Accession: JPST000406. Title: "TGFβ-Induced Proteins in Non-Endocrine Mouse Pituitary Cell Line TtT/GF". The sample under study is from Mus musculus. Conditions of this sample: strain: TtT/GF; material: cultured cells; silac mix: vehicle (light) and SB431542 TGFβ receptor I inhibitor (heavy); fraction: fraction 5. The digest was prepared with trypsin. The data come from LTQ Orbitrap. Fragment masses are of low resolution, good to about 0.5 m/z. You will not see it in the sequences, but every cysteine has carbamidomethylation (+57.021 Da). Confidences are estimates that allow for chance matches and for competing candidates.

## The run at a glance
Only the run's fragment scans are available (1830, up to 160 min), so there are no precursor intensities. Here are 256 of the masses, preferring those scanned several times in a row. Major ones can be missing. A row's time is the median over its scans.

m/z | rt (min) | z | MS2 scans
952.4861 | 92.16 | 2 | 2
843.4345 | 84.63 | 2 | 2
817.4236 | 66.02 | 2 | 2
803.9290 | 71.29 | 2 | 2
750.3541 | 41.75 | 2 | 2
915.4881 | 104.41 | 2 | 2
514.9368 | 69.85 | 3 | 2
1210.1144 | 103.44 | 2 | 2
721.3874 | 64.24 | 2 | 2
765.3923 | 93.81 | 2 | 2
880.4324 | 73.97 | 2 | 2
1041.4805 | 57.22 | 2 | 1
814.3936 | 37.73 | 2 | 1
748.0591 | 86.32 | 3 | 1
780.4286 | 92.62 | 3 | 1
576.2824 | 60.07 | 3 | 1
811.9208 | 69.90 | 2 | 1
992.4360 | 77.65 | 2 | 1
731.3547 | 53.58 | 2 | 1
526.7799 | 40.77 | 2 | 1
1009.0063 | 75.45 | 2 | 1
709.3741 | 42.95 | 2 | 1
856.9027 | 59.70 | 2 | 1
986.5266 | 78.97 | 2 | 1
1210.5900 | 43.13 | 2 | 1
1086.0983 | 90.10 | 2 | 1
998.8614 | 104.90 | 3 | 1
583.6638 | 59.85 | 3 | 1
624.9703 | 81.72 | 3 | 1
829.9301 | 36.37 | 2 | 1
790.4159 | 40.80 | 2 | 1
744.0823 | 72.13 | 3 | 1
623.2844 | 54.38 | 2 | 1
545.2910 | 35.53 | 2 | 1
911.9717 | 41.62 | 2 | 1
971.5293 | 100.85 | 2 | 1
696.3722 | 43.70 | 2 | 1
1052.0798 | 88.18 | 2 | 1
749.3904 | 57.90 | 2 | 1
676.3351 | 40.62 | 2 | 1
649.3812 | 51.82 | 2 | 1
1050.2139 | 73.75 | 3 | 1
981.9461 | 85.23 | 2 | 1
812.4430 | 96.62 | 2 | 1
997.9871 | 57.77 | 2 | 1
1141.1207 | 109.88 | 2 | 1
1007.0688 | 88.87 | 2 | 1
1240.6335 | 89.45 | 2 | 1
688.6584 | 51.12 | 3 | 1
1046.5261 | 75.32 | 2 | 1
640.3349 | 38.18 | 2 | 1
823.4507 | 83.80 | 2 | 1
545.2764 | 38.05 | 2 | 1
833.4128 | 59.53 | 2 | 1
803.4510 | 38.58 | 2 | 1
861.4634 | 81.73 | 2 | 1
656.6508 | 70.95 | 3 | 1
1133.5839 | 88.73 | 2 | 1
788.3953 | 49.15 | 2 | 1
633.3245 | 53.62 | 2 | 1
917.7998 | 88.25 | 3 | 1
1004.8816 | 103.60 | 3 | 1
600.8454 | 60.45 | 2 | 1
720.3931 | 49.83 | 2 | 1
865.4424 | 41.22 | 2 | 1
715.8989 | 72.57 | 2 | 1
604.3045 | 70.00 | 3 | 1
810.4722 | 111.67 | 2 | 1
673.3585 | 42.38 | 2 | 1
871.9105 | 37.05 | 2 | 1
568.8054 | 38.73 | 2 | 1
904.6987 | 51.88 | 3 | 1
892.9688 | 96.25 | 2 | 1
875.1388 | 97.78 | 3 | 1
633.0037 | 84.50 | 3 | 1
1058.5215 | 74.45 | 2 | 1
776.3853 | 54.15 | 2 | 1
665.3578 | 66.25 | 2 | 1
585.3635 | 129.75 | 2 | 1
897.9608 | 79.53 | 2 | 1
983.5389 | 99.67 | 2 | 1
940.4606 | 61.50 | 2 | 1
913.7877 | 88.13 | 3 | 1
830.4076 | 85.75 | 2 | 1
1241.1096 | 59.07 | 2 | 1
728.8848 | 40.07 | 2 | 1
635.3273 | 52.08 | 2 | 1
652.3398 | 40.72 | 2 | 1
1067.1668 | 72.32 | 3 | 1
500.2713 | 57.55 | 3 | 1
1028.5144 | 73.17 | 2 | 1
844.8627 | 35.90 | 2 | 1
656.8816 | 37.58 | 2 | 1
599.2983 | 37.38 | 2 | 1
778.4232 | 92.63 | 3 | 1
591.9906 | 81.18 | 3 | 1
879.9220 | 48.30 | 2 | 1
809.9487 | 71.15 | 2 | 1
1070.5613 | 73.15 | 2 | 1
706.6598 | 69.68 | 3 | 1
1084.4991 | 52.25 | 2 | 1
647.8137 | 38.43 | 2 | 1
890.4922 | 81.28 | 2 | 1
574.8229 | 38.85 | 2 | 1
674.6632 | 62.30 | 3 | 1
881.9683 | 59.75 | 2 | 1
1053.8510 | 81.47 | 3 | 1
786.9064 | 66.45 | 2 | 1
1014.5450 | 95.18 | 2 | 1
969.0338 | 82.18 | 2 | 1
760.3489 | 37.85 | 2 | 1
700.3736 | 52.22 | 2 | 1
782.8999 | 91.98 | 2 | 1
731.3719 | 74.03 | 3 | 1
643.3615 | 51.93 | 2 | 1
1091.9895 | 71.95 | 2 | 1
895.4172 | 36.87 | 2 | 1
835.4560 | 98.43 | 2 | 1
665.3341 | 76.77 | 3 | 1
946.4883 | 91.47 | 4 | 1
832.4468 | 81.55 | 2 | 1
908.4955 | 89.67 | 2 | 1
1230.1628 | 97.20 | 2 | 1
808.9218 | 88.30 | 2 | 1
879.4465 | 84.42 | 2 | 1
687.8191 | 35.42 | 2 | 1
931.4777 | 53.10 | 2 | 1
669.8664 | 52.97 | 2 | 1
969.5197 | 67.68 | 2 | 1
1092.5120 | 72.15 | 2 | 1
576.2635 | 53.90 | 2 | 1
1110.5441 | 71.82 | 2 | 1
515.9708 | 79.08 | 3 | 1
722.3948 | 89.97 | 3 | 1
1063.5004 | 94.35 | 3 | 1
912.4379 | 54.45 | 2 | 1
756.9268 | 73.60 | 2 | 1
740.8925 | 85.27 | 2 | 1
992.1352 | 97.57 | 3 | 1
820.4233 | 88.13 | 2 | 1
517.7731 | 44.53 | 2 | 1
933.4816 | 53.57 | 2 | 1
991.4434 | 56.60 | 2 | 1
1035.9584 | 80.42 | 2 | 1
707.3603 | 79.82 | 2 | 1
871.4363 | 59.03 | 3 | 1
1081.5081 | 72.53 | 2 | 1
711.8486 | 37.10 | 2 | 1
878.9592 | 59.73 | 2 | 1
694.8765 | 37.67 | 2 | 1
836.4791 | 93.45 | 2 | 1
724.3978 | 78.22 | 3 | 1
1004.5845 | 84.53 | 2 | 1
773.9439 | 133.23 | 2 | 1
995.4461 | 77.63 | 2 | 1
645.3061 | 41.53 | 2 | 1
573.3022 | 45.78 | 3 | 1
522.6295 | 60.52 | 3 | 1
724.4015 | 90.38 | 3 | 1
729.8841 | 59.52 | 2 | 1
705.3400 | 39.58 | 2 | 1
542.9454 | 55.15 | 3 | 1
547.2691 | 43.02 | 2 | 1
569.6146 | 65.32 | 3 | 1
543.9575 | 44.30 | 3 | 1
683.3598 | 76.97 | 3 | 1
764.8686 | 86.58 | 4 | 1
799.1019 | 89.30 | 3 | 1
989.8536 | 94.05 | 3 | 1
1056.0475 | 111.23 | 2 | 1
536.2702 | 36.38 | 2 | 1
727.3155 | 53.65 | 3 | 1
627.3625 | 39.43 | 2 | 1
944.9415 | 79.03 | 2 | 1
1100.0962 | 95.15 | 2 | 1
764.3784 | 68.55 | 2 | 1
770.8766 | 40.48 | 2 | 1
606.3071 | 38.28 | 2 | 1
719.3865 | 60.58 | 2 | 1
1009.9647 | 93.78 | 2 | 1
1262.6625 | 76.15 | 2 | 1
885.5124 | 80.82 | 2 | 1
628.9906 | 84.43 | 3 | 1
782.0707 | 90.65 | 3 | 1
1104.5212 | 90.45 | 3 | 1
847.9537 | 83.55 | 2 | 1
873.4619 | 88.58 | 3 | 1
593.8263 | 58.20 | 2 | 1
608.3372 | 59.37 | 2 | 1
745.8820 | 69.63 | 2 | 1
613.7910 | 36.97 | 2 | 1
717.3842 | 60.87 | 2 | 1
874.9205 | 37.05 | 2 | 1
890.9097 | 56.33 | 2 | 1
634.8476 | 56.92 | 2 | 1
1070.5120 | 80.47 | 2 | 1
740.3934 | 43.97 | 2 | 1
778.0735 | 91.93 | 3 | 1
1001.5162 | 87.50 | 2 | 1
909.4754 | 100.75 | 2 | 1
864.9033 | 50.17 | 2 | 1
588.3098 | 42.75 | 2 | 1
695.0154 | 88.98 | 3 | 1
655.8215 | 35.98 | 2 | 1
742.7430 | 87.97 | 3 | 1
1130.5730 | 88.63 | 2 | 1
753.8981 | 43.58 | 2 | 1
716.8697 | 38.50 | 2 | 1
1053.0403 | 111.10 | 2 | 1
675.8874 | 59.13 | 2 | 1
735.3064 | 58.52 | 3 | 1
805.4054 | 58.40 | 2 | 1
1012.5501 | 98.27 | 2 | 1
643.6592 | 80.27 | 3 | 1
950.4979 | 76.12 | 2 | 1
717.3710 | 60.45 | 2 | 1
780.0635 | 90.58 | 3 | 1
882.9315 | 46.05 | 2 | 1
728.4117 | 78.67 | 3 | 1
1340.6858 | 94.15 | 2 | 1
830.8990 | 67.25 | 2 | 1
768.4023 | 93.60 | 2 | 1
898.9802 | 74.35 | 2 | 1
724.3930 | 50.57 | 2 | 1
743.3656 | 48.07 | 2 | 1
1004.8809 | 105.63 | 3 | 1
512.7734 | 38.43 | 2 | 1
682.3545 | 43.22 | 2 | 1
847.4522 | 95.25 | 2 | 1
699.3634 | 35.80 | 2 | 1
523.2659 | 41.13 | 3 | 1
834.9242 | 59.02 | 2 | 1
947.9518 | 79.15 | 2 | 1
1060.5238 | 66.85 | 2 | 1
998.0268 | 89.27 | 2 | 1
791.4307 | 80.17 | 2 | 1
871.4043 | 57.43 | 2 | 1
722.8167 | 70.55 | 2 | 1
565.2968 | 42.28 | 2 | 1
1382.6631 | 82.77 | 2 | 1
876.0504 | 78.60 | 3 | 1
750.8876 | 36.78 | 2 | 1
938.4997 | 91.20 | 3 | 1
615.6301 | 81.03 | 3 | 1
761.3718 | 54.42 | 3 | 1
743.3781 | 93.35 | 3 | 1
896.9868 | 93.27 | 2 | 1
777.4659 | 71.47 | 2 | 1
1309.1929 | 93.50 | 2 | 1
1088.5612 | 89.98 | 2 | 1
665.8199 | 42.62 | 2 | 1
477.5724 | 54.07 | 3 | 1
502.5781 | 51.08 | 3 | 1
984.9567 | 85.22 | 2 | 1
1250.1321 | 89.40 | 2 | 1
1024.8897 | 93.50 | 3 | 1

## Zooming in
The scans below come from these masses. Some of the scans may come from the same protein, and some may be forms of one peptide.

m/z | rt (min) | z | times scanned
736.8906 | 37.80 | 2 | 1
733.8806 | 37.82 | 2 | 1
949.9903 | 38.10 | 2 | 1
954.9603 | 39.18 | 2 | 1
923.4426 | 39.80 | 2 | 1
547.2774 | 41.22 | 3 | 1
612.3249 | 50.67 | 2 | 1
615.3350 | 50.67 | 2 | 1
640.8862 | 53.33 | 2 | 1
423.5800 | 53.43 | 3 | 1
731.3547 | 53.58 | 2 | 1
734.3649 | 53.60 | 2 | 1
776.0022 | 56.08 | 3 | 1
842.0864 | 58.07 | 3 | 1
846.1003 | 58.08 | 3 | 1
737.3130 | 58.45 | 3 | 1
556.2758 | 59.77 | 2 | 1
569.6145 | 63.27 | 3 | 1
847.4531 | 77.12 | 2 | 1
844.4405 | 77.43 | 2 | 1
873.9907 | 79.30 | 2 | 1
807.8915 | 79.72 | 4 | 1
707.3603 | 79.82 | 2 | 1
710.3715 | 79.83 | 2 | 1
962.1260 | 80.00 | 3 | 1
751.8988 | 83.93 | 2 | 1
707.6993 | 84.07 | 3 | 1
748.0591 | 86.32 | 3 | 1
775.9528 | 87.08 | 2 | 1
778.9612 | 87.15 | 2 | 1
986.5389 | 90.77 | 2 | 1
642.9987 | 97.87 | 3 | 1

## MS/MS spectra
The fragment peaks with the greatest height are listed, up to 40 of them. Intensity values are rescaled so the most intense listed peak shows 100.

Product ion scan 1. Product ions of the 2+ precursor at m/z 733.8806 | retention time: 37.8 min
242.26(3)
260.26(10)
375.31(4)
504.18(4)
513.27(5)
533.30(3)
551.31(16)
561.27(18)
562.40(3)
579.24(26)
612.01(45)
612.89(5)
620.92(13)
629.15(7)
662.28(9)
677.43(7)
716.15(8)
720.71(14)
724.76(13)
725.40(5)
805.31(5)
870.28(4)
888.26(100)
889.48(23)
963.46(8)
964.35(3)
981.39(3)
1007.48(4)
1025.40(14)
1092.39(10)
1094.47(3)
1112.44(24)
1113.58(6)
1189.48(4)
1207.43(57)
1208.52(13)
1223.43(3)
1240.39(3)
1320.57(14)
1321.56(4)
Fragment ions:
242.26	y2-H2O
260.26	y2
375.31	y3
504.18	y4
513.27	y9++
551.31	a5
561.27	b5-H2O
562.40	b5-H2O iso1
579.24	b5
612.01	y11-H2O++
620.92	y11++
662.28	y6
677.43	y12++
724.76	precursor-H2O++
805.31	b7
870.28	y8-H2O
888.26	y8
963.46	b9
964.35	b9 iso1
1007.48	y9-H2O
1025.40	y9
1092.39	b10
1094.47	y10-H2O
1112.44	y10
1113.58	y10 iso1
1189.48	b11-H2O
1207.43	b11
1208.52	b11 iso1
1223.43	y11-NH3
1240.39	y11
1320.57	b12
1321.56	b12 iso1
Peptide: LIQSHPESAEDLK
Posterior probability: 0.99

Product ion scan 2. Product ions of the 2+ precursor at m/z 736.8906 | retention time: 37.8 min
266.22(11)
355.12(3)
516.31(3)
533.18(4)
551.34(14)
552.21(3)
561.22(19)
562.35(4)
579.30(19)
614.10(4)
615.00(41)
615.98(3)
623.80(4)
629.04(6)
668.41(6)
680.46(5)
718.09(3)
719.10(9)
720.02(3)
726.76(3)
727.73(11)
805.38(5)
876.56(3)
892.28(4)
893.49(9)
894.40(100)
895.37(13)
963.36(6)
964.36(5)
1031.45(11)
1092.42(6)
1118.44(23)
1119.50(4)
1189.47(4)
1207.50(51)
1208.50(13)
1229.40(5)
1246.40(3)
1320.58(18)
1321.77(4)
Against scan 1, the neutral mass is about 6.02 Da heavier. Recurring here: scan 1's b5, b7, b9, b10, b11 and b12. Moved by the same mass, divided by the ion's charge: that scan's y2 to 266.22, y6 to 668.41, y8 to 894.40, y9 to 1031.45, y9++ to 516.31.
Fragment ions:
266.22	y2
355.12	b3
516.31	y9++
551.34	a5
561.22	b5-H2O
579.30	b5
615.00	y11-H2O++
623.80	y11++
668.41	y6
680.46	y12++
727.73	precursor-H2O++
805.38	b7
892.28	b8
894.40	y8
895.37	y8 iso1
963.36	b9
1031.45	y9
1092.42	b10
1118.44	y10
1119.50	y10 iso1
1189.47	b11-H2O
1207.50	b11
1208.50	b11 iso1
1246.40	y11
1320.58	b12
1321.77	b12 iso1
Peptide: LIQSHPESAEDLK(+6.02)
Posterior probability: 0.99

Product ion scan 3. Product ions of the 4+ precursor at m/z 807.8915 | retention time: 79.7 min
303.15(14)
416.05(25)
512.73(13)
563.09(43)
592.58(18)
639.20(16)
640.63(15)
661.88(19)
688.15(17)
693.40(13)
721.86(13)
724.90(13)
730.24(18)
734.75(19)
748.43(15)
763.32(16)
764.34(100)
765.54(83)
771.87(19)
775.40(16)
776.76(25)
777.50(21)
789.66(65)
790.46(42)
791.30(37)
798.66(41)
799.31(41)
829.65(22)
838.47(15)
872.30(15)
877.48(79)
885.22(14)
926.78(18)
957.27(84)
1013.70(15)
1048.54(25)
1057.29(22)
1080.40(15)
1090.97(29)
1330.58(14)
Fragment ions:
640.63	y12++
748.43	y7-H2O
775.40	y21+++
777.50	y14++
829.65	b14-H2O++
838.47	b14++
877.48	y16++
926.78	b24+++
957.27	y17++
1048.54	y10
1090.97	b18++
Peptide: YNDFLHDPLSLCEACNPK(+6.02)PNAENAISAR(+6.02)
Posterior probability: 0.90

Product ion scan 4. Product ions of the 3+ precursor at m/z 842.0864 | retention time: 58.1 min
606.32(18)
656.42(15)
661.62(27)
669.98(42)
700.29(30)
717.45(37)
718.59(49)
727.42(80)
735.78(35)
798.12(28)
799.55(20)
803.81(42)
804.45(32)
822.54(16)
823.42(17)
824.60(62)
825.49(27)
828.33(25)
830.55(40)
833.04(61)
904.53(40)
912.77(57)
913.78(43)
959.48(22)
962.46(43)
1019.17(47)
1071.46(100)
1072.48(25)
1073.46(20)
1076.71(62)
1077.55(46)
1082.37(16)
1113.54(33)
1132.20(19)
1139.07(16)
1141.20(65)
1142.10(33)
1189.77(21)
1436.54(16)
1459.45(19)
Fragment ions:
700.29	b6
717.45	y7
718.59	y13++
727.42	b13++
803.81	y22+++
828.33	y8-H2O
833.04	y16++
904.53	b16++
912.77	y17++
962.46	y18++
1019.17	y19++
1071.46	y10
1072.48	y10 iso1
1076.71	y20++
1082.37	b20++
1132.20	y21-H2O++
1139.07	b21++
1141.20	y21++
1189.77	b22++
Peptide: DKEDLVCSAALHNPQESPATLTK
Posterior probability: 0.99

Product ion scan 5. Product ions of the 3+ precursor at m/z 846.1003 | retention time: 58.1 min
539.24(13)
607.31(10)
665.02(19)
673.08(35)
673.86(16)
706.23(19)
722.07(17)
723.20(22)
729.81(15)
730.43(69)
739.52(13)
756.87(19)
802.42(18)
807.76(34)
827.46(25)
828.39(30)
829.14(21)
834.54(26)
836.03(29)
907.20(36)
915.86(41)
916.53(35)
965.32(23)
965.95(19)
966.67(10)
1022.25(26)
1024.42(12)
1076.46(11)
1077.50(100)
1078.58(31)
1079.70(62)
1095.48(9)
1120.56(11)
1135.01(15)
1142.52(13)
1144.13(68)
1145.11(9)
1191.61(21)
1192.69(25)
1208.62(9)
Fragment ions:
539.24	y5
607.31	b5
673.08	b12++
706.23	b6
723.20	y7
730.43	b13++
756.87	y14++
807.76	y22+++
836.03	y16++
907.20	b16++
915.86	y17++
965.32	y18++
1022.25	y19++
1024.42	b9
1076.46	b20-H2O++
1077.50	y10
1078.58	y10 iso1
1079.70	y20++
1095.48	b10
1142.52	b21++
1144.13	y21++
1191.61	y11
1192.69	b22++
1208.62	b11
Peptide: DK(+6.02)EDLVCSAALHNPQESPATLTK(+6.02)
Posterior probability: 0.99

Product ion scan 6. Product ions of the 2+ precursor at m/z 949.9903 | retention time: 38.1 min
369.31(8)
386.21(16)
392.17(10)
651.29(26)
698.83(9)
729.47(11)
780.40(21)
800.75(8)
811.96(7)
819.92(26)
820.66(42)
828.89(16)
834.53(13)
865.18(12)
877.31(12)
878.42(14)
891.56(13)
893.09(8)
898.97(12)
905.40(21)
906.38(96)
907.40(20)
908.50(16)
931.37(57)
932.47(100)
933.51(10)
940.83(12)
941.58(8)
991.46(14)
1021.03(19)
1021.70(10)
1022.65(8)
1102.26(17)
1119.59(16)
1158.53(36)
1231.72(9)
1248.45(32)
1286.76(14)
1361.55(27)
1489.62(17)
Fragment ions:
392.17	y3-H2O
651.29	y5
780.40	y6
828.89	y13++
878.42	b7
940.83	precursor-H2O++
991.46	b8
1021.70	y8
1022.65	y8 iso1
1119.59	b9
1158.53	y9
1248.45	b10
1286.76	y10
1361.55	b11
1489.62	b12
Peptide: LEQNQQHLQELQQEK(+6.02)
Posterior probability: 0.99

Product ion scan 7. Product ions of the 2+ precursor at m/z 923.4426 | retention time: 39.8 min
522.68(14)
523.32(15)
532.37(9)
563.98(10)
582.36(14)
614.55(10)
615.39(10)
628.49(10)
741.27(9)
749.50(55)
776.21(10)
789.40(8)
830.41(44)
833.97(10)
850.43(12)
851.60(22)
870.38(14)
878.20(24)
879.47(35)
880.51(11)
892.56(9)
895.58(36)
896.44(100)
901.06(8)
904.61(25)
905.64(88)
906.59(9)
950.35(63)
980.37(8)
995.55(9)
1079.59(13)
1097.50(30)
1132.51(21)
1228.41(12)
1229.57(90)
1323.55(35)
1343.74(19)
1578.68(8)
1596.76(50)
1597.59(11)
Fragment ions:
523.32	y5
749.50	y7
830.41	y16++
851.60	b9
896.44	y8
950.35	b10
995.55	y9
1079.59	b11-H2O
1097.50	b11
1132.51	y10
1229.57	y11
1323.55	b13
1343.74	y12
1578.68	b16-H2O
1596.76	b16
1597.59	b16 iso1
Peptide: GEGGTTNPHVFPEGSEPK(+6.02)
Posterior probability: 0.99

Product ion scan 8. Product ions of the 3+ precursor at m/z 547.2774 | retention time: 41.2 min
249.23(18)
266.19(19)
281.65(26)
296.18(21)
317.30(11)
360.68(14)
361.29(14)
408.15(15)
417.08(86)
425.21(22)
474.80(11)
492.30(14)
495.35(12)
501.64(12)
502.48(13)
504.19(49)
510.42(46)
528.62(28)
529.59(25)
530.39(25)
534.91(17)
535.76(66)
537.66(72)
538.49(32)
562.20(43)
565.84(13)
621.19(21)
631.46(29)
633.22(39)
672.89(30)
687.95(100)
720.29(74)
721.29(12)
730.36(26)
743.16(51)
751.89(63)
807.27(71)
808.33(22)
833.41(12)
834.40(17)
Fragment ions:
266.19	b2
281.65	y4++
296.18	y2
360.68	y6++
408.15	y3-NH3 or y7-H2O++
417.08	y7++
425.21	y3
474.80	y8++
492.30	b4
495.35	b9-H2O++
504.19	b9++
510.42	y9++
562.20	y4
621.19	b5
631.46	y11++
633.22	y5
672.89	b12++
687.95	y12++
720.29	y6
721.29	y6 iso1
730.36	b13++
751.89	y13++
807.27	b7
808.33	b7 iso1
833.41	y7
Peptide: HQLLEADISAHEDR(+6.02)
Posterior probability: 0.99

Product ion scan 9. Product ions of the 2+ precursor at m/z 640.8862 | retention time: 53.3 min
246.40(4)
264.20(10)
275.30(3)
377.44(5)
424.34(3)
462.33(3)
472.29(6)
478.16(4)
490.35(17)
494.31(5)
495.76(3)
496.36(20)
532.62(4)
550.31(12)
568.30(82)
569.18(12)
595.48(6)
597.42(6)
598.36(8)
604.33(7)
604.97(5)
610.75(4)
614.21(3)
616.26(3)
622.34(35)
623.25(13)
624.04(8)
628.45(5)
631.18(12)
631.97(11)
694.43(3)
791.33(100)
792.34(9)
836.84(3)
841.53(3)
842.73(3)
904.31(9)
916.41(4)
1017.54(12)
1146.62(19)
Fragment ions:
264.20	b2
377.44	b3
462.33	a4
472.29	b4-H2O
490.35	b4
494.31	y4
694.43	y6
791.33	y7
792.34	y7 iso1
904.31	y8
916.41	b8
1017.54	y9
1146.62	y10
Peptide: K(+6.02)ELIPAEEALR(+6.02)
Posterior probability: 0.99

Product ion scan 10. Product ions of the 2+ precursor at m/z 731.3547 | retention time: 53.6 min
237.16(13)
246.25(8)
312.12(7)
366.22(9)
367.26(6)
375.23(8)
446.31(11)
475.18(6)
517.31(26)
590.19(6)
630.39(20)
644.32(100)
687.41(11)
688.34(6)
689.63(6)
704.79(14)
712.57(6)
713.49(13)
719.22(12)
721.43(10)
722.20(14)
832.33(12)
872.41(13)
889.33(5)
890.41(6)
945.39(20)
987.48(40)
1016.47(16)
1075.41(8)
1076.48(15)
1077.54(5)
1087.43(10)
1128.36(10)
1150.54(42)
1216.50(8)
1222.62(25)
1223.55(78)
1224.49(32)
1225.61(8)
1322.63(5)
Fragment ions:
246.25	y2
312.12	b3
375.23	y3
446.31	y4
475.18	b4
517.31	y5
590.19	b5
630.39	y6
644.32	y11++ or b12++
719.22	b6
722.20	precursor-H2O++
832.33	b7
872.41	y8
945.39	b8
987.48	y9
1016.47	b9
1087.43	b10
1150.54	y10
1216.50	b11
Peptide: SSHYDELLAAEAR
Posterior probability: 0.99

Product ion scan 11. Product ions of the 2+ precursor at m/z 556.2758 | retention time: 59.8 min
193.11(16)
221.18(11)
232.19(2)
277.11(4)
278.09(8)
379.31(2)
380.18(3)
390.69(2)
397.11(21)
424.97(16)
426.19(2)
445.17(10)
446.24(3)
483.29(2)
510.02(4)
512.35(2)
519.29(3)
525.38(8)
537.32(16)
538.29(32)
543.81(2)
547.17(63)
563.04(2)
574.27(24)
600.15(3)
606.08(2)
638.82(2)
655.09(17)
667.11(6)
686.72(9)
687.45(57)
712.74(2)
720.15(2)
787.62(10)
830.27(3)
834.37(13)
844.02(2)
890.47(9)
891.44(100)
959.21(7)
Fragment ions:
193.11	a2
221.18	b2
278.09	b3
397.11	a4
424.97	b4
445.17	y3
538.29	b5
547.17	precursor-H2O++
574.27	y4
667.11	b6
687.45	y5
830.27	b7
834.37	y6
891.44	y7
959.21	b8
Peptide: GYGFIEYEK(+6.02)
Posterior probability: 0.99

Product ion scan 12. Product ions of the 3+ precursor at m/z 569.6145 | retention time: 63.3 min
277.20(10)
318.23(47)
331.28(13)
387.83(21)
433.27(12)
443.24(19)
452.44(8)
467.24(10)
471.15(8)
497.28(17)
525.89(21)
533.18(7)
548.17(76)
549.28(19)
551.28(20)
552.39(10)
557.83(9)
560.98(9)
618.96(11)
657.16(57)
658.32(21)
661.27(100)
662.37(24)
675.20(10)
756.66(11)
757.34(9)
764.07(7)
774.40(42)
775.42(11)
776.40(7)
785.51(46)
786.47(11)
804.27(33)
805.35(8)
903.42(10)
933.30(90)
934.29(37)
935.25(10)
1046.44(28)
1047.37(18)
Fragment ions:
318.23	a3
331.28	b6++ or y5++
548.17	y4
549.28	y4 iso1
661.27	y5 or b6
1046.44	y8 or b9
Peptide: CKGTDVQAWIRGCR
Posterior probability: 0.40

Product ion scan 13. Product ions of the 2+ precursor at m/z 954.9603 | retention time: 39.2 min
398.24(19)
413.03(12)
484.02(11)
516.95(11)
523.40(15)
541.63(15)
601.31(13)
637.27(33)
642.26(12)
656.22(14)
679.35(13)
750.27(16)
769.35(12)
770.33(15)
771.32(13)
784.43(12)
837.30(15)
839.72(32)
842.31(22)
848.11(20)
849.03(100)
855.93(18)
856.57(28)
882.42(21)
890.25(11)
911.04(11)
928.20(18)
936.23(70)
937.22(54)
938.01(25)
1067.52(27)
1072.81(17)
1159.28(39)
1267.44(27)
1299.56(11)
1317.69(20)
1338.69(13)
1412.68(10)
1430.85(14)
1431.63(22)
Fragment ions:
484.02	y4
642.26	y6
679.35	b6
750.27	b7
837.30	b8
839.72	y16-H2O++
842.31	y8
849.03	y16++
1067.52	b10
1159.28	y11
1267.44	b12
1299.56	y13-H2O
1317.69	y13
1338.69	b13
1431.63	y14
Peptide: LVHQNSASDDAEASMISK(+6.02)
Posterior probability: 0.99

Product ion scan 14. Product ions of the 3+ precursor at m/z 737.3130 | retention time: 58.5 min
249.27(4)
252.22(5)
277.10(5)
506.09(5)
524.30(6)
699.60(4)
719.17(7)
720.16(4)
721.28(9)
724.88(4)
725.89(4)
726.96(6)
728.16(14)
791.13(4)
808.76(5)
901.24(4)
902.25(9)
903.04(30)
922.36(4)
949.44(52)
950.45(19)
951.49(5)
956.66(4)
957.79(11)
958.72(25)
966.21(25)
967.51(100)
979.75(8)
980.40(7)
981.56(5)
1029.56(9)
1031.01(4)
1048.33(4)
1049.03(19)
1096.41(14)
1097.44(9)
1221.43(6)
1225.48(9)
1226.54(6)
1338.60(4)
Fragment ions:
249.27	a2
252.22	y2
277.10	b2
726.96	b12++
808.76	y13++
903.04	y15++
922.36	b15++
949.44	b8
950.45	b8 iso1
958.72	y16-H2O++ or y16-NH3++
967.51	y16++
979.75	b16++
1029.56	b17++
1049.03	y17++
Peptide: IYEGMMHSSCQQEMMDVK(+6.02)
Posterior probability: 0.99

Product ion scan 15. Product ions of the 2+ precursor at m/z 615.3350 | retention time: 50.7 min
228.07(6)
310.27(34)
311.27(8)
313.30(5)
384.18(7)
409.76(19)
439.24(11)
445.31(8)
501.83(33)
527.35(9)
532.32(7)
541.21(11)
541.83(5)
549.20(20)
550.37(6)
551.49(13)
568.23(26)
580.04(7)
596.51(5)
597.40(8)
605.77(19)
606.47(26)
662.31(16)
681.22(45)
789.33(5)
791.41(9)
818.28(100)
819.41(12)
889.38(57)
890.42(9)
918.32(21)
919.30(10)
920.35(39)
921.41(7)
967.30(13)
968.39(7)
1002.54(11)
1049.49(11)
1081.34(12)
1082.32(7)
Fragment ions:
228.07	b3
310.27	y2
313.30	a4
384.18	a5
409.76	y6++
439.24	y3
445.31	y7++
501.83	y8++
532.32	b6-NH3
549.20	b6
550.37	b6 iso1
551.49	y9++
568.23	y4
580.04	y10++
606.47	precursor-H2O++
662.31	b7
681.22	y5
791.41	b8
818.28	y6
819.41	y6 iso1
889.38	y7
890.42	y7 iso1
920.35	b9
921.41	b9 iso1
1002.54	y8
1049.49	b10
Peptide: AGVLAHLEEER(+6.02)
Posterior probability: 0.99

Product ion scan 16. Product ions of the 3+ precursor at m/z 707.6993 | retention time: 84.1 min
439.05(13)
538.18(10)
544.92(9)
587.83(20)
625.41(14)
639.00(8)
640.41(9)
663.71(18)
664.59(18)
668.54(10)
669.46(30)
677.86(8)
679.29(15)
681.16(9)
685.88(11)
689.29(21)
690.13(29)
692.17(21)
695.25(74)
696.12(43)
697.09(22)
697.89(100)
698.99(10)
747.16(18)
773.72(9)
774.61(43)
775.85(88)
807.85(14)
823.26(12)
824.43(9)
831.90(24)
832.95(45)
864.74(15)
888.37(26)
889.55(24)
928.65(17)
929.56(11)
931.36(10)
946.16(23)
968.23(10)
Fragment ions:
538.18	y4
587.83	y10++
625.41	y5
669.46	y11++
697.89	y12++
775.85	y14++
832.95	y15++
946.16	y17++
Peptide: ETLLNGVGYLHEGLSPMER(+6.02)
Posterior probability: 0.99

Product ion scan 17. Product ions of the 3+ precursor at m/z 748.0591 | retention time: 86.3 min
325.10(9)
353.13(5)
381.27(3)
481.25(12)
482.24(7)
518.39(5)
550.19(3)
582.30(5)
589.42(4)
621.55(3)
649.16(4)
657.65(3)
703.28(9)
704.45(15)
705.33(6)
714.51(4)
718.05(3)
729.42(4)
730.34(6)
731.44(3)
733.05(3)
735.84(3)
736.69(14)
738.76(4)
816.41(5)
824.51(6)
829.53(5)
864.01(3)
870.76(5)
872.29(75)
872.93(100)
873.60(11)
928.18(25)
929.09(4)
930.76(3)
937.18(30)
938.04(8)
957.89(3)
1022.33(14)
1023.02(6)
Fragment ions:
353.13	b4-NH3
381.27	y3
481.25	b5-H2O
518.39	y4
589.42	y5
703.28	y6
816.41	y7
872.93	y16++
928.18	y17-H2O++
937.18	y17++
1022.33	y19++ or b20-H2O++
Peptide: QAGIEPGPDTYLALLNAHAER(+6.02)
Posterior probability: 0.90

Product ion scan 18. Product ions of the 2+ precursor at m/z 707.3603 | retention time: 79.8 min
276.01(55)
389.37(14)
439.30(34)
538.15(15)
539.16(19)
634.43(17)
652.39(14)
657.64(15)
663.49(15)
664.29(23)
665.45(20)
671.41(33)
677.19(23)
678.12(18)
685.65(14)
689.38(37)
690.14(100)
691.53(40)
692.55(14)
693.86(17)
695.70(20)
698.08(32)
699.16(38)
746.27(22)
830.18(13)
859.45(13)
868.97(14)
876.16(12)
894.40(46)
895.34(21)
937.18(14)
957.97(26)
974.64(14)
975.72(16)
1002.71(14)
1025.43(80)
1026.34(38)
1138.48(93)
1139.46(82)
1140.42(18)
Fragment ions:
276.01	y2 or b2
439.30	y3
538.15	y4
698.08	precursor-H2O++
746.27	b6-NH3
894.40	y7
895.34	y7 iso1
1025.43	y8
1026.34	y8 iso1
1138.48	y9
1139.46	y9 iso1
Peptide: FQIMNEIVYEK
Posterior probability: 0.99

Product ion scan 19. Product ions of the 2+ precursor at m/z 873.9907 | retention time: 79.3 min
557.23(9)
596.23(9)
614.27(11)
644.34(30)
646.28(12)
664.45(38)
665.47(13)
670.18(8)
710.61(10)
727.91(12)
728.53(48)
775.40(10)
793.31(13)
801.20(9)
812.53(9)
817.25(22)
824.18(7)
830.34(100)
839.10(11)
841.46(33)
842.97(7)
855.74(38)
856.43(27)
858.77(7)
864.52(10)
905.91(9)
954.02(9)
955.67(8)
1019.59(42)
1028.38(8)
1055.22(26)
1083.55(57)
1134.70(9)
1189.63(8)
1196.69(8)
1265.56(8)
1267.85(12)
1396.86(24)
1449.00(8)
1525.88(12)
Fragment ions:
557.23	y4
596.23	y5-H2O or b11++
614.27	y5
646.28	b6-H2O
664.45	b6
665.47	b6 iso1
728.53	y6
775.40	b7-H2O
793.31	b7
830.34	y14++
841.46	y7
1019.59	b9
1083.55	y9
1196.69	y10
1267.85	y11
1396.86	y12
1449.00	b13-H2O
1525.88	y13
Peptide: SK(+6.02)EEALELINGYIQK(+6.02)
Posterior probability: 0.99

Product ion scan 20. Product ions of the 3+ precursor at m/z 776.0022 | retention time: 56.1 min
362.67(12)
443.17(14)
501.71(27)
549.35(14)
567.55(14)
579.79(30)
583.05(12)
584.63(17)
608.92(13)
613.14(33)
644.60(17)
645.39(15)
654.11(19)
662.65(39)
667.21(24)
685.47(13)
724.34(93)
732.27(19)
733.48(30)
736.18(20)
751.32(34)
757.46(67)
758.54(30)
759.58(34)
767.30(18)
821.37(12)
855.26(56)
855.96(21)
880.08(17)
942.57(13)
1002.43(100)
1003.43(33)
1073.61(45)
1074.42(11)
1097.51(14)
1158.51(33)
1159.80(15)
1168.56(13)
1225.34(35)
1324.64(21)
Fragment ions:
362.67	y6++
443.17	y3
501.71	y8++
549.35	b4 or b9++
579.79	y10++
584.63	b10++
613.14	b11++
662.65	b12++
667.21	y5
724.34	y6
736.18	b13++
751.32	b6
821.37	b15-H2O++
855.26	y7
942.57	b17++
1002.43	y8
1003.43	y8 iso1
1073.61	b19++
1097.51	b9
1158.51	y10
1168.56	b10
1225.34	b11
1324.64	b12
Peptide: R(+6.02)ECPSDECGAGVFMGSHFDR(+6.02)
Posterior probability: 0.99

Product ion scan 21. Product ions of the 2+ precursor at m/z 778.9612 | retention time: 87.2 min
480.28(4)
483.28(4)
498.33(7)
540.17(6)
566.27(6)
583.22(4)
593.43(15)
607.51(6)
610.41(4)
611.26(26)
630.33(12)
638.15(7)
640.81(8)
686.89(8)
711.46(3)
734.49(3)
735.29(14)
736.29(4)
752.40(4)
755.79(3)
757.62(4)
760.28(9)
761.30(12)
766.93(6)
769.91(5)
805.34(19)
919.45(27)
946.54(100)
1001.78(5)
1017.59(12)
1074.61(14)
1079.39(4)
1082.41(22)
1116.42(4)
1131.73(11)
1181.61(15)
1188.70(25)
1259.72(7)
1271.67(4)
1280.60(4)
Fragment ions:
483.28	b6
540.17	b7
566.27	y11++
593.43	b8-H2O
607.51	y5
611.26	b8
630.33	y13++
686.89	y14++
769.91	precursor-H2O++
946.54	y8
1017.59	y9
1074.61	y10
1131.73	y11
1188.70	y12
1259.72	y13
Peptide: ALIAGGGAPEIELALR(+6.02)
Posterior probability: 0.99

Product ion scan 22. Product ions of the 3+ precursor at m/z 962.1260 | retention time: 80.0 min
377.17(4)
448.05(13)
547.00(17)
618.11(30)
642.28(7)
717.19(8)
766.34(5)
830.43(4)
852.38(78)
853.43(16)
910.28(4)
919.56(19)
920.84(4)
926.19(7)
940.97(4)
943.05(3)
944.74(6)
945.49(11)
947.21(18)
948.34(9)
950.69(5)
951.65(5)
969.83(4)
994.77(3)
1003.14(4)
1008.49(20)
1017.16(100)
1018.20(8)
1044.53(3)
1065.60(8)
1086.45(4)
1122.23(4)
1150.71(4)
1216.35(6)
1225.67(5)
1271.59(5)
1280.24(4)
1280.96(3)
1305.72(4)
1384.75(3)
Fragment ions:
642.28	y6
766.34	b12++
830.43	b13++
852.38	y8
853.43	y8 iso1
919.56	a7
920.84	y16++
947.21	b7
948.34	b7 iso1
951.65	y9
1017.16	b16++
1044.53	b8
1122.23	b18++
1150.71	b19++
1216.35	b20++
1225.67	y11
1384.75	b11
Peptide: YYLIHQEPPENFQCNVPLGMESGR(+6.02)
Posterior probability: 0.99

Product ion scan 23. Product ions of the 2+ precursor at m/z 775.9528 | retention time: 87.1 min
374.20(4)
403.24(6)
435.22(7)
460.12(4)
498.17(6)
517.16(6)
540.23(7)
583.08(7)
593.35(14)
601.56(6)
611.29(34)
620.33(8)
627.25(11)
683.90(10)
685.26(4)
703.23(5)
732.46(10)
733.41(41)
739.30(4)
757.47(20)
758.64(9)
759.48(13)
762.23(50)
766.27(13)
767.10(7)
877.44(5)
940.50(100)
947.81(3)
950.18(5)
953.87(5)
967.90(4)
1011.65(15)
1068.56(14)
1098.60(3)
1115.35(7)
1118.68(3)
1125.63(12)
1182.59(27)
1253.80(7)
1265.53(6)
Against scan 21, the neutral mass is about 6.02 Da lighter. Shared peaks include scan 21's b7 and b8. Shifted by that mass: that scan's y8 to 940.50, y9 to 1011.65, y10 to 1068.56, y11 to 1125.63, y12 to 1182.59.
Fragment ions:
540.23	b7
593.35	b8-H2O
611.29	b8
627.25	y13++
683.90	y14++
940.50	y8
1011.65	y9
1068.56	y10
1125.63	y11
1182.59	y12
Peptide: ALIAGGGAPEIELALR
Posterior probability: 0.99

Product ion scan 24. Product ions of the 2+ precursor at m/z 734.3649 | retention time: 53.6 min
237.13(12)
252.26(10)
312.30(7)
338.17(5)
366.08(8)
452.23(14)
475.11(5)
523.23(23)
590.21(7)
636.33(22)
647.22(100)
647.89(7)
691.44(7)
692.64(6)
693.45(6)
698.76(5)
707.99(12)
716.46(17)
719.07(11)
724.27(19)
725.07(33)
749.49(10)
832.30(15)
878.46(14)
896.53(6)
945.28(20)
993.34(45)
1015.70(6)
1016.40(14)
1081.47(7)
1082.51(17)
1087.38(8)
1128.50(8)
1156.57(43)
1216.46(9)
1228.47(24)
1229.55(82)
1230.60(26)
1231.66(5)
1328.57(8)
Compared with scan 10, this peptide measures about 6.02 Da heavier. The peaks in common include that scan's b4, b5, b6, b7, b8, b9, b10 and b11. Shifted by that mass: scan 10's y2 to 252.26, y4 to 452.23, y5 to 523.23, y6 to 636.33, y8 to 878.46.
Fragment ions:
252.26	y2
452.23	y4
475.11	b4
523.23	y5
590.21	b5
636.33	y6
647.22	y11++
719.07	b6
725.07	precursor-H2O++
749.49	y7
832.30	b7
878.46	y8
945.28	b8
993.34	y9
1016.40	b9
1087.38	b10
1156.57	y10
1216.46	b11
Peptide: SSHYDELLAAEAR(+6.02)
Posterior probability: 0.99

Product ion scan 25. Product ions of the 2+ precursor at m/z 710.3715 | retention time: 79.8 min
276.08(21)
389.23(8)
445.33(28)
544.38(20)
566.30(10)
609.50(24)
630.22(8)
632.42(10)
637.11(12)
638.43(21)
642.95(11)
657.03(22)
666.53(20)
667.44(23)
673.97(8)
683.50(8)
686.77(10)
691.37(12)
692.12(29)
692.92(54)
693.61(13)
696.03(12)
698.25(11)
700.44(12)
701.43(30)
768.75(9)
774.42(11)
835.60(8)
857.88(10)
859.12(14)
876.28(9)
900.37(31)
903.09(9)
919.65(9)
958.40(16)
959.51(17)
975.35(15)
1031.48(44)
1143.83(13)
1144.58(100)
Compared with scan 18, the neutral mass is about 6.02 Da heavier. Shifted by that mass: that scan's y3 to 445.33, y4 to 544.38, y7 to 900.37, y8 to 1031.48, y9 to 1144.58.
Fragment ions:
276.08	b2
389.23	b3
445.33	y3
544.38	y4
637.11	y10++
701.43	precursor-H2O++
876.28	b7
900.37	y7
958.40	b8-NH3
975.35	b8
1031.48	y8
1144.58	y9
Peptide: FQIMNEIVYEK(+6.02)
Posterior probability: 0.99

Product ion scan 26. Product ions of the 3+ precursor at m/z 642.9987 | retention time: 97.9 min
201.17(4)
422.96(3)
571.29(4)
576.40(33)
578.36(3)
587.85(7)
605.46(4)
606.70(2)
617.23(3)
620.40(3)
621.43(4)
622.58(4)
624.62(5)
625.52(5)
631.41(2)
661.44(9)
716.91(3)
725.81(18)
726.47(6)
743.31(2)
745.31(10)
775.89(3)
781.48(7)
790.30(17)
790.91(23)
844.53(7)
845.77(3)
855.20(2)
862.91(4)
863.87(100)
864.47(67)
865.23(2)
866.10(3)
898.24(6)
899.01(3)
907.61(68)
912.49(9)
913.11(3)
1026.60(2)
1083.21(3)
Fragment ions:
201.17	b2
422.96	y8++
576.40	y15+++
587.85	y11++
620.40	b11++
631.41	y5
661.44	y12++
725.81	y13++
745.31	y7
790.30	y14++
844.53	y8
863.87	y15++
907.61	y16++
Peptide: ISFEEFCAVVGGLDIHK(+6.02)
Posterior probability: 0.99

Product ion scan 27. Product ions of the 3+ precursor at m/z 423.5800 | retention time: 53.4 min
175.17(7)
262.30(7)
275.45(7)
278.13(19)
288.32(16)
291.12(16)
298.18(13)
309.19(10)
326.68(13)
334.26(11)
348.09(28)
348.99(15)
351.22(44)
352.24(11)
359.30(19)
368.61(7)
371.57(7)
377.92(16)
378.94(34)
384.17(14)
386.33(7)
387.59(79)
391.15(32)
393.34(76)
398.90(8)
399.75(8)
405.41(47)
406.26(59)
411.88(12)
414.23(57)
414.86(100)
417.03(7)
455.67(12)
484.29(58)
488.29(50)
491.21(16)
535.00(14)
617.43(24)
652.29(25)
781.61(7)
Fragment ions:
175.17	y1
288.32	y2
291.12	b5++
309.19	y5++
326.68	b6++
359.30	y3
391.15	b7++
393.34	y7++
455.67	b8++
484.29	b4
488.29	y4
491.21	b9++
617.43	y5
652.29	b6
781.61	b7
Peptide: KELIPAEEALR
Posterior probability: 0.99

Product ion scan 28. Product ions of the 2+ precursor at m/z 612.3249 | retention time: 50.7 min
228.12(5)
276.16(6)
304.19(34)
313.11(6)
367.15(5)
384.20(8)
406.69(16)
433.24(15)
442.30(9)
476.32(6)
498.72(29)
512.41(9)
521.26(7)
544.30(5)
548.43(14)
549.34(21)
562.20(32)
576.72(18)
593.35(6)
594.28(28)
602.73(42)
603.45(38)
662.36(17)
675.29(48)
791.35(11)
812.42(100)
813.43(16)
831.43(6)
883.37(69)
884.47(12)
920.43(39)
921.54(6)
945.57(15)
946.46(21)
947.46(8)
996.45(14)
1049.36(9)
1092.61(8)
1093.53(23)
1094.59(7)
Compared with scan 15, this peptide measures about 6.02 Da lighter. The peaks in common include that scan's b3, b6, b7, b8, b9 and b10. Moved by the same mass: scan 15's y2 to 304.19, y3 to 433.24, y4 to 562.20, y5 to 675.29, y6 to 812.42.
Fragment ions:
228.12	b3
304.19	y2
313.11	a4
384.20	a5
406.69	y6++
433.24	y3
442.30	y7++
498.72	y8++
521.26	a6
544.30	y4-H2O
548.43	y9++
549.34	b6
562.20	y4
576.72	y10++
603.45	precursor-H2O++
662.36	b7
675.29	y5
791.35	b8
812.42	y6
813.43	y6 iso1
883.37	y7
884.47	y7 iso1
920.43	b9
921.54	b9 iso1
996.45	y8
1049.36	b10
Peptide: AGVLAHLEEER
Posterior probability: 0.99

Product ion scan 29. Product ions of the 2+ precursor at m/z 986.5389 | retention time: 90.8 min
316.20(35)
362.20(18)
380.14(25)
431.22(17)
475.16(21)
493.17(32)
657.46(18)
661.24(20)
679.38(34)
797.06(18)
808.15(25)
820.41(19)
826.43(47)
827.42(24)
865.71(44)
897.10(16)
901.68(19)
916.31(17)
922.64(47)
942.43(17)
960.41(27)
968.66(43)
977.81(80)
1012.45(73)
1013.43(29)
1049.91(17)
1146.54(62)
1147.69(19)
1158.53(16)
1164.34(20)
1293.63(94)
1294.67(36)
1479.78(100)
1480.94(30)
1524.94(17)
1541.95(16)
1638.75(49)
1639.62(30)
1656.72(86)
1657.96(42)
Fragment ions:
316.20	y2
362.20	b3-H2O
380.14	b3
431.22	y3
475.16	b4-H2O
493.17	b4
657.46	y5
661.24	b5-H2O
679.38	b5
797.06	y12++
808.15	b6-H2O
826.43	b6
827.42	b6 iso1
865.71	y13++
942.43	b7-H2O
960.41	b7
977.81	precursor-H2O++
1012.45	y8
1013.43	y8 iso1
1146.54	y9
1147.69	y9 iso1
1158.53	a9
1293.63	y10
1294.67	y10 iso1
1479.78	y11
1480.94	y11 iso1
1524.94	b12-NH3
1541.95	b12
1638.75	b13-H2O
1639.62	b13-H2O iso1
1656.72	b13
Peptide: EIHLWFK(+6.02)PEELIDYK(+6.02)
Posterior probability: 0.99

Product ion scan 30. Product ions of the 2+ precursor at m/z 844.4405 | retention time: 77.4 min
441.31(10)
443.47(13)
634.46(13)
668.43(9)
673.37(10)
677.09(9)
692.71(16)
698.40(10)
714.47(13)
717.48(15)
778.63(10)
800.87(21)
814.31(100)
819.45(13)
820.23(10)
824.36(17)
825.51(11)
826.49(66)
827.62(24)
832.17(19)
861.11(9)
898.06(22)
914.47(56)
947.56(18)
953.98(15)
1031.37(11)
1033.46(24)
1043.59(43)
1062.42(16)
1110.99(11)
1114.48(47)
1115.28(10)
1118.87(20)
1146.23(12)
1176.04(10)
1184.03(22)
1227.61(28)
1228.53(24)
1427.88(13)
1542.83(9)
Fragment ions:
714.47	y13++
914.47	y8
1043.59	y9
1114.48	y10
1115.28	y10 iso1
1227.61	y11
1427.88	y13
Peptide: IFSIIAEGEMHEAIK
Posterior probability: 0.99

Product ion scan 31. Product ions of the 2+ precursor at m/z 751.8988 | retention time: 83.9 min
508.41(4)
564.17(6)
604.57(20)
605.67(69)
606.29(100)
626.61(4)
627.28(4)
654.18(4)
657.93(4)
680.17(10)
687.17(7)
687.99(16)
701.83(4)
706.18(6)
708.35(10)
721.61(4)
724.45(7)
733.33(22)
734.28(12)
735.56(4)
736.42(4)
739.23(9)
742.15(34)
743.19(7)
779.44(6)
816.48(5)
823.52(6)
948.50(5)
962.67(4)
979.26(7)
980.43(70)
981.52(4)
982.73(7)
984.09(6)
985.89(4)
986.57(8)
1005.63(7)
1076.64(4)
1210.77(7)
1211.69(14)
Fragment ions:
508.41	y4
606.29	y10++
680.17	b6
687.99	y11++
724.45	y6
779.44	b7
823.52	y7
986.57	y8
1211.69	y10
Peptide: AGYPQYVSEILEK(+6.02)
Posterior probability: 0.99

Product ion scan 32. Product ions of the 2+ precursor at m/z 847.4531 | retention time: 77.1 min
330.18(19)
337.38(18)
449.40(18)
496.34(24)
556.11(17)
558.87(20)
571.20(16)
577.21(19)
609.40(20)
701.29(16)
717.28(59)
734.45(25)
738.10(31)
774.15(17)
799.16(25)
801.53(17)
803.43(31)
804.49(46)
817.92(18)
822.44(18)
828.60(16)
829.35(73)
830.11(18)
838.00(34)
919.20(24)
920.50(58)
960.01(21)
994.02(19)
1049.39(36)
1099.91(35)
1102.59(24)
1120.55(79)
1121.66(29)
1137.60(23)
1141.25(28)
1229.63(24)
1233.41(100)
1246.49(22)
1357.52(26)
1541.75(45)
Relative to scan 30, this peptide measures about 6.03 Da heavier. Moved by the same mass, divided by the ion's charge: that scan's y8 to 920.50, y9 to 1049.39, y10 to 1120.55, y11 to 1233.41, y13++ to 717.28.
Fragment ions:
330.18	b3-H2O
337.38	y3
556.11	b5-H2O
717.28	y13++
734.45	y6
774.15	b7
838.00	precursor-H2O++
920.50	y8
1049.39	y9
1102.59	y10-H2O
1120.55	y10
1121.66	y10 iso1
1233.41	y11
1357.52	b12
1541.75	b14
Peptide: IFSIIAEGEMHEAIK(+6.02)
Posterior probability: 0.99

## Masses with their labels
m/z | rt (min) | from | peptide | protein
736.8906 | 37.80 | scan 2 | LIQSHPESAEDLK(+6.02) | Sptan1
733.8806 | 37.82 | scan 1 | LIQSHPESAEDLK | Sptan1
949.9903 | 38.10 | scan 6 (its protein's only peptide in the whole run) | LEQNQQHLQELQQEK(+6.02) | Brcc3 (rests on one peptide)
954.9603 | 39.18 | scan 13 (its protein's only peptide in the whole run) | LVHQNSASDDAEASMISK(+6.02) | Cul1 (rests on one peptide)
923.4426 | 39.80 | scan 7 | GEGGTTNPHVFPEGSEPK(+6.02) | Otub1
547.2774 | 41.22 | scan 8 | HQLLEADISAHEDR(+6.02) | Sptan1
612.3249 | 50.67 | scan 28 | AGVLAHLEEER | Myh9 (or a close relative)
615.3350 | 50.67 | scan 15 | AGVLAHLEEER(+6.02) | Myh9 (or a close relative)
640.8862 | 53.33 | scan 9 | K(+6.02)ELIPAEEALR(+6.02) | Plec
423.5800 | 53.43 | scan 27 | KELIPAEEALR | Plec
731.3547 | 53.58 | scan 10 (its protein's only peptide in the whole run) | SSHYDELLAAEAR | Snd1 (rests on one peptide)
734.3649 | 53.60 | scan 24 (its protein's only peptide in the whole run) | SSHYDELLAAEAR(+6.02) | Snd1 (rests on one peptide)
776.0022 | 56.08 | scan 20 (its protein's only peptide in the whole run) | R(+6.02)ECPSDECGAGVFMGSHFDR(+6.02) | Rps27a (rests on one peptide)
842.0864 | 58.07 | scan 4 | DKEDLVCSAALHNPQESPATLTK | Rtn4
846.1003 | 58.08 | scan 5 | DK(+6.02)EDLVCSAALHNPQESPATLTK(+6.02) | Rtn4
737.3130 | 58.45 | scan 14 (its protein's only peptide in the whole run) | IYEGMMHSSCQQEMMDVK(+6.02) | Lypla1 (rests on one peptide)
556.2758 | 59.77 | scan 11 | GYGFIEYEK(+6.02) | Puf60
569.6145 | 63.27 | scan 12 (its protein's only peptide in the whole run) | CKGTDVQAWIRGCR (only a guess) | LYZ of Gallus gallus, a contaminant, if the peptide is right (rests on one peptide)
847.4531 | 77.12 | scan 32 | IFSIIAEGEMHEAIK(+6.02) | Ipo5
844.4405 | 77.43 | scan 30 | IFSIIAEGEMHEAIK | Ipo5
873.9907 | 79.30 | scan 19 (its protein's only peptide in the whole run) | SK(+6.02)EEALELINGYIQK(+6.02) | Pin1 (rests on one peptide)
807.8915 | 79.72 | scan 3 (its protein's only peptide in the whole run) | YNDFLHDPLSLCEACNPK(+6.02)PNAENAISAR(+6.02) | Plbd2 (rests on one peptide)
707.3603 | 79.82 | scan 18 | FQIMNEIVYEK | Snrnp200
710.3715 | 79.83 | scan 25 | FQIMNEIVYEK(+6.02) | Snrnp200
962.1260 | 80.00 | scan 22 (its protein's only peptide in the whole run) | YYLIHQEPPENFQCNVPLGMESGR(+6.02) | Nrp2 (rests on one peptide)
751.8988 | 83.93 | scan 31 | AGYPQYVSEILEK(+6.02) | Lrpprc
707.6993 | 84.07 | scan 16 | ETLLNGVGYLHEGLSPMER(+6.02) | Snrnp200
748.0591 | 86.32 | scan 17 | QAGIEPGPDTYLALLNAHAER(+6.02) | Lrpprc
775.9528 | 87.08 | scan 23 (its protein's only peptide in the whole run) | ALIAGGGAPEIELALR | Cct4 (rests on one peptide)
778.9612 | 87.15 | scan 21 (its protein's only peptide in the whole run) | ALIAGGGAPEIELALR(+6.02) | Cct4 (rests on one peptide)
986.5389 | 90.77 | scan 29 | EIHLWFK(+6.02)PEELIDYK(+6.02) | Nme2
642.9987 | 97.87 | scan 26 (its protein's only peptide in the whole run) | ISFEEFCAVVGGLDIHK(+6.02) | Ppp3r1 (rests on one peptide)

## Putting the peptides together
- Scans 1, 2 and 8: 2 peptides of Spectrin alpha chain, non-erythrocytic 1 (Sptan1, P16546). These scans cover residues 1299-1311 and 1700-1713 of its 2472 residues.
- Scans 16, 18 and 25: 2 peptides of U5 small nuclear ribonucleoprotein 200 kDa helicase (Snrnp200, Q6P4T2). These scans cover residues 701-711 and 1611-1629 of its 2136 residues.
- Scans 17 and 31: 2 peptides of Leucine-rich PPR motif-containing protein, mitochondrial (Lrpprc, Q6PB66). These scans cover residues 259-279 and 314-326 of its 1392 residues.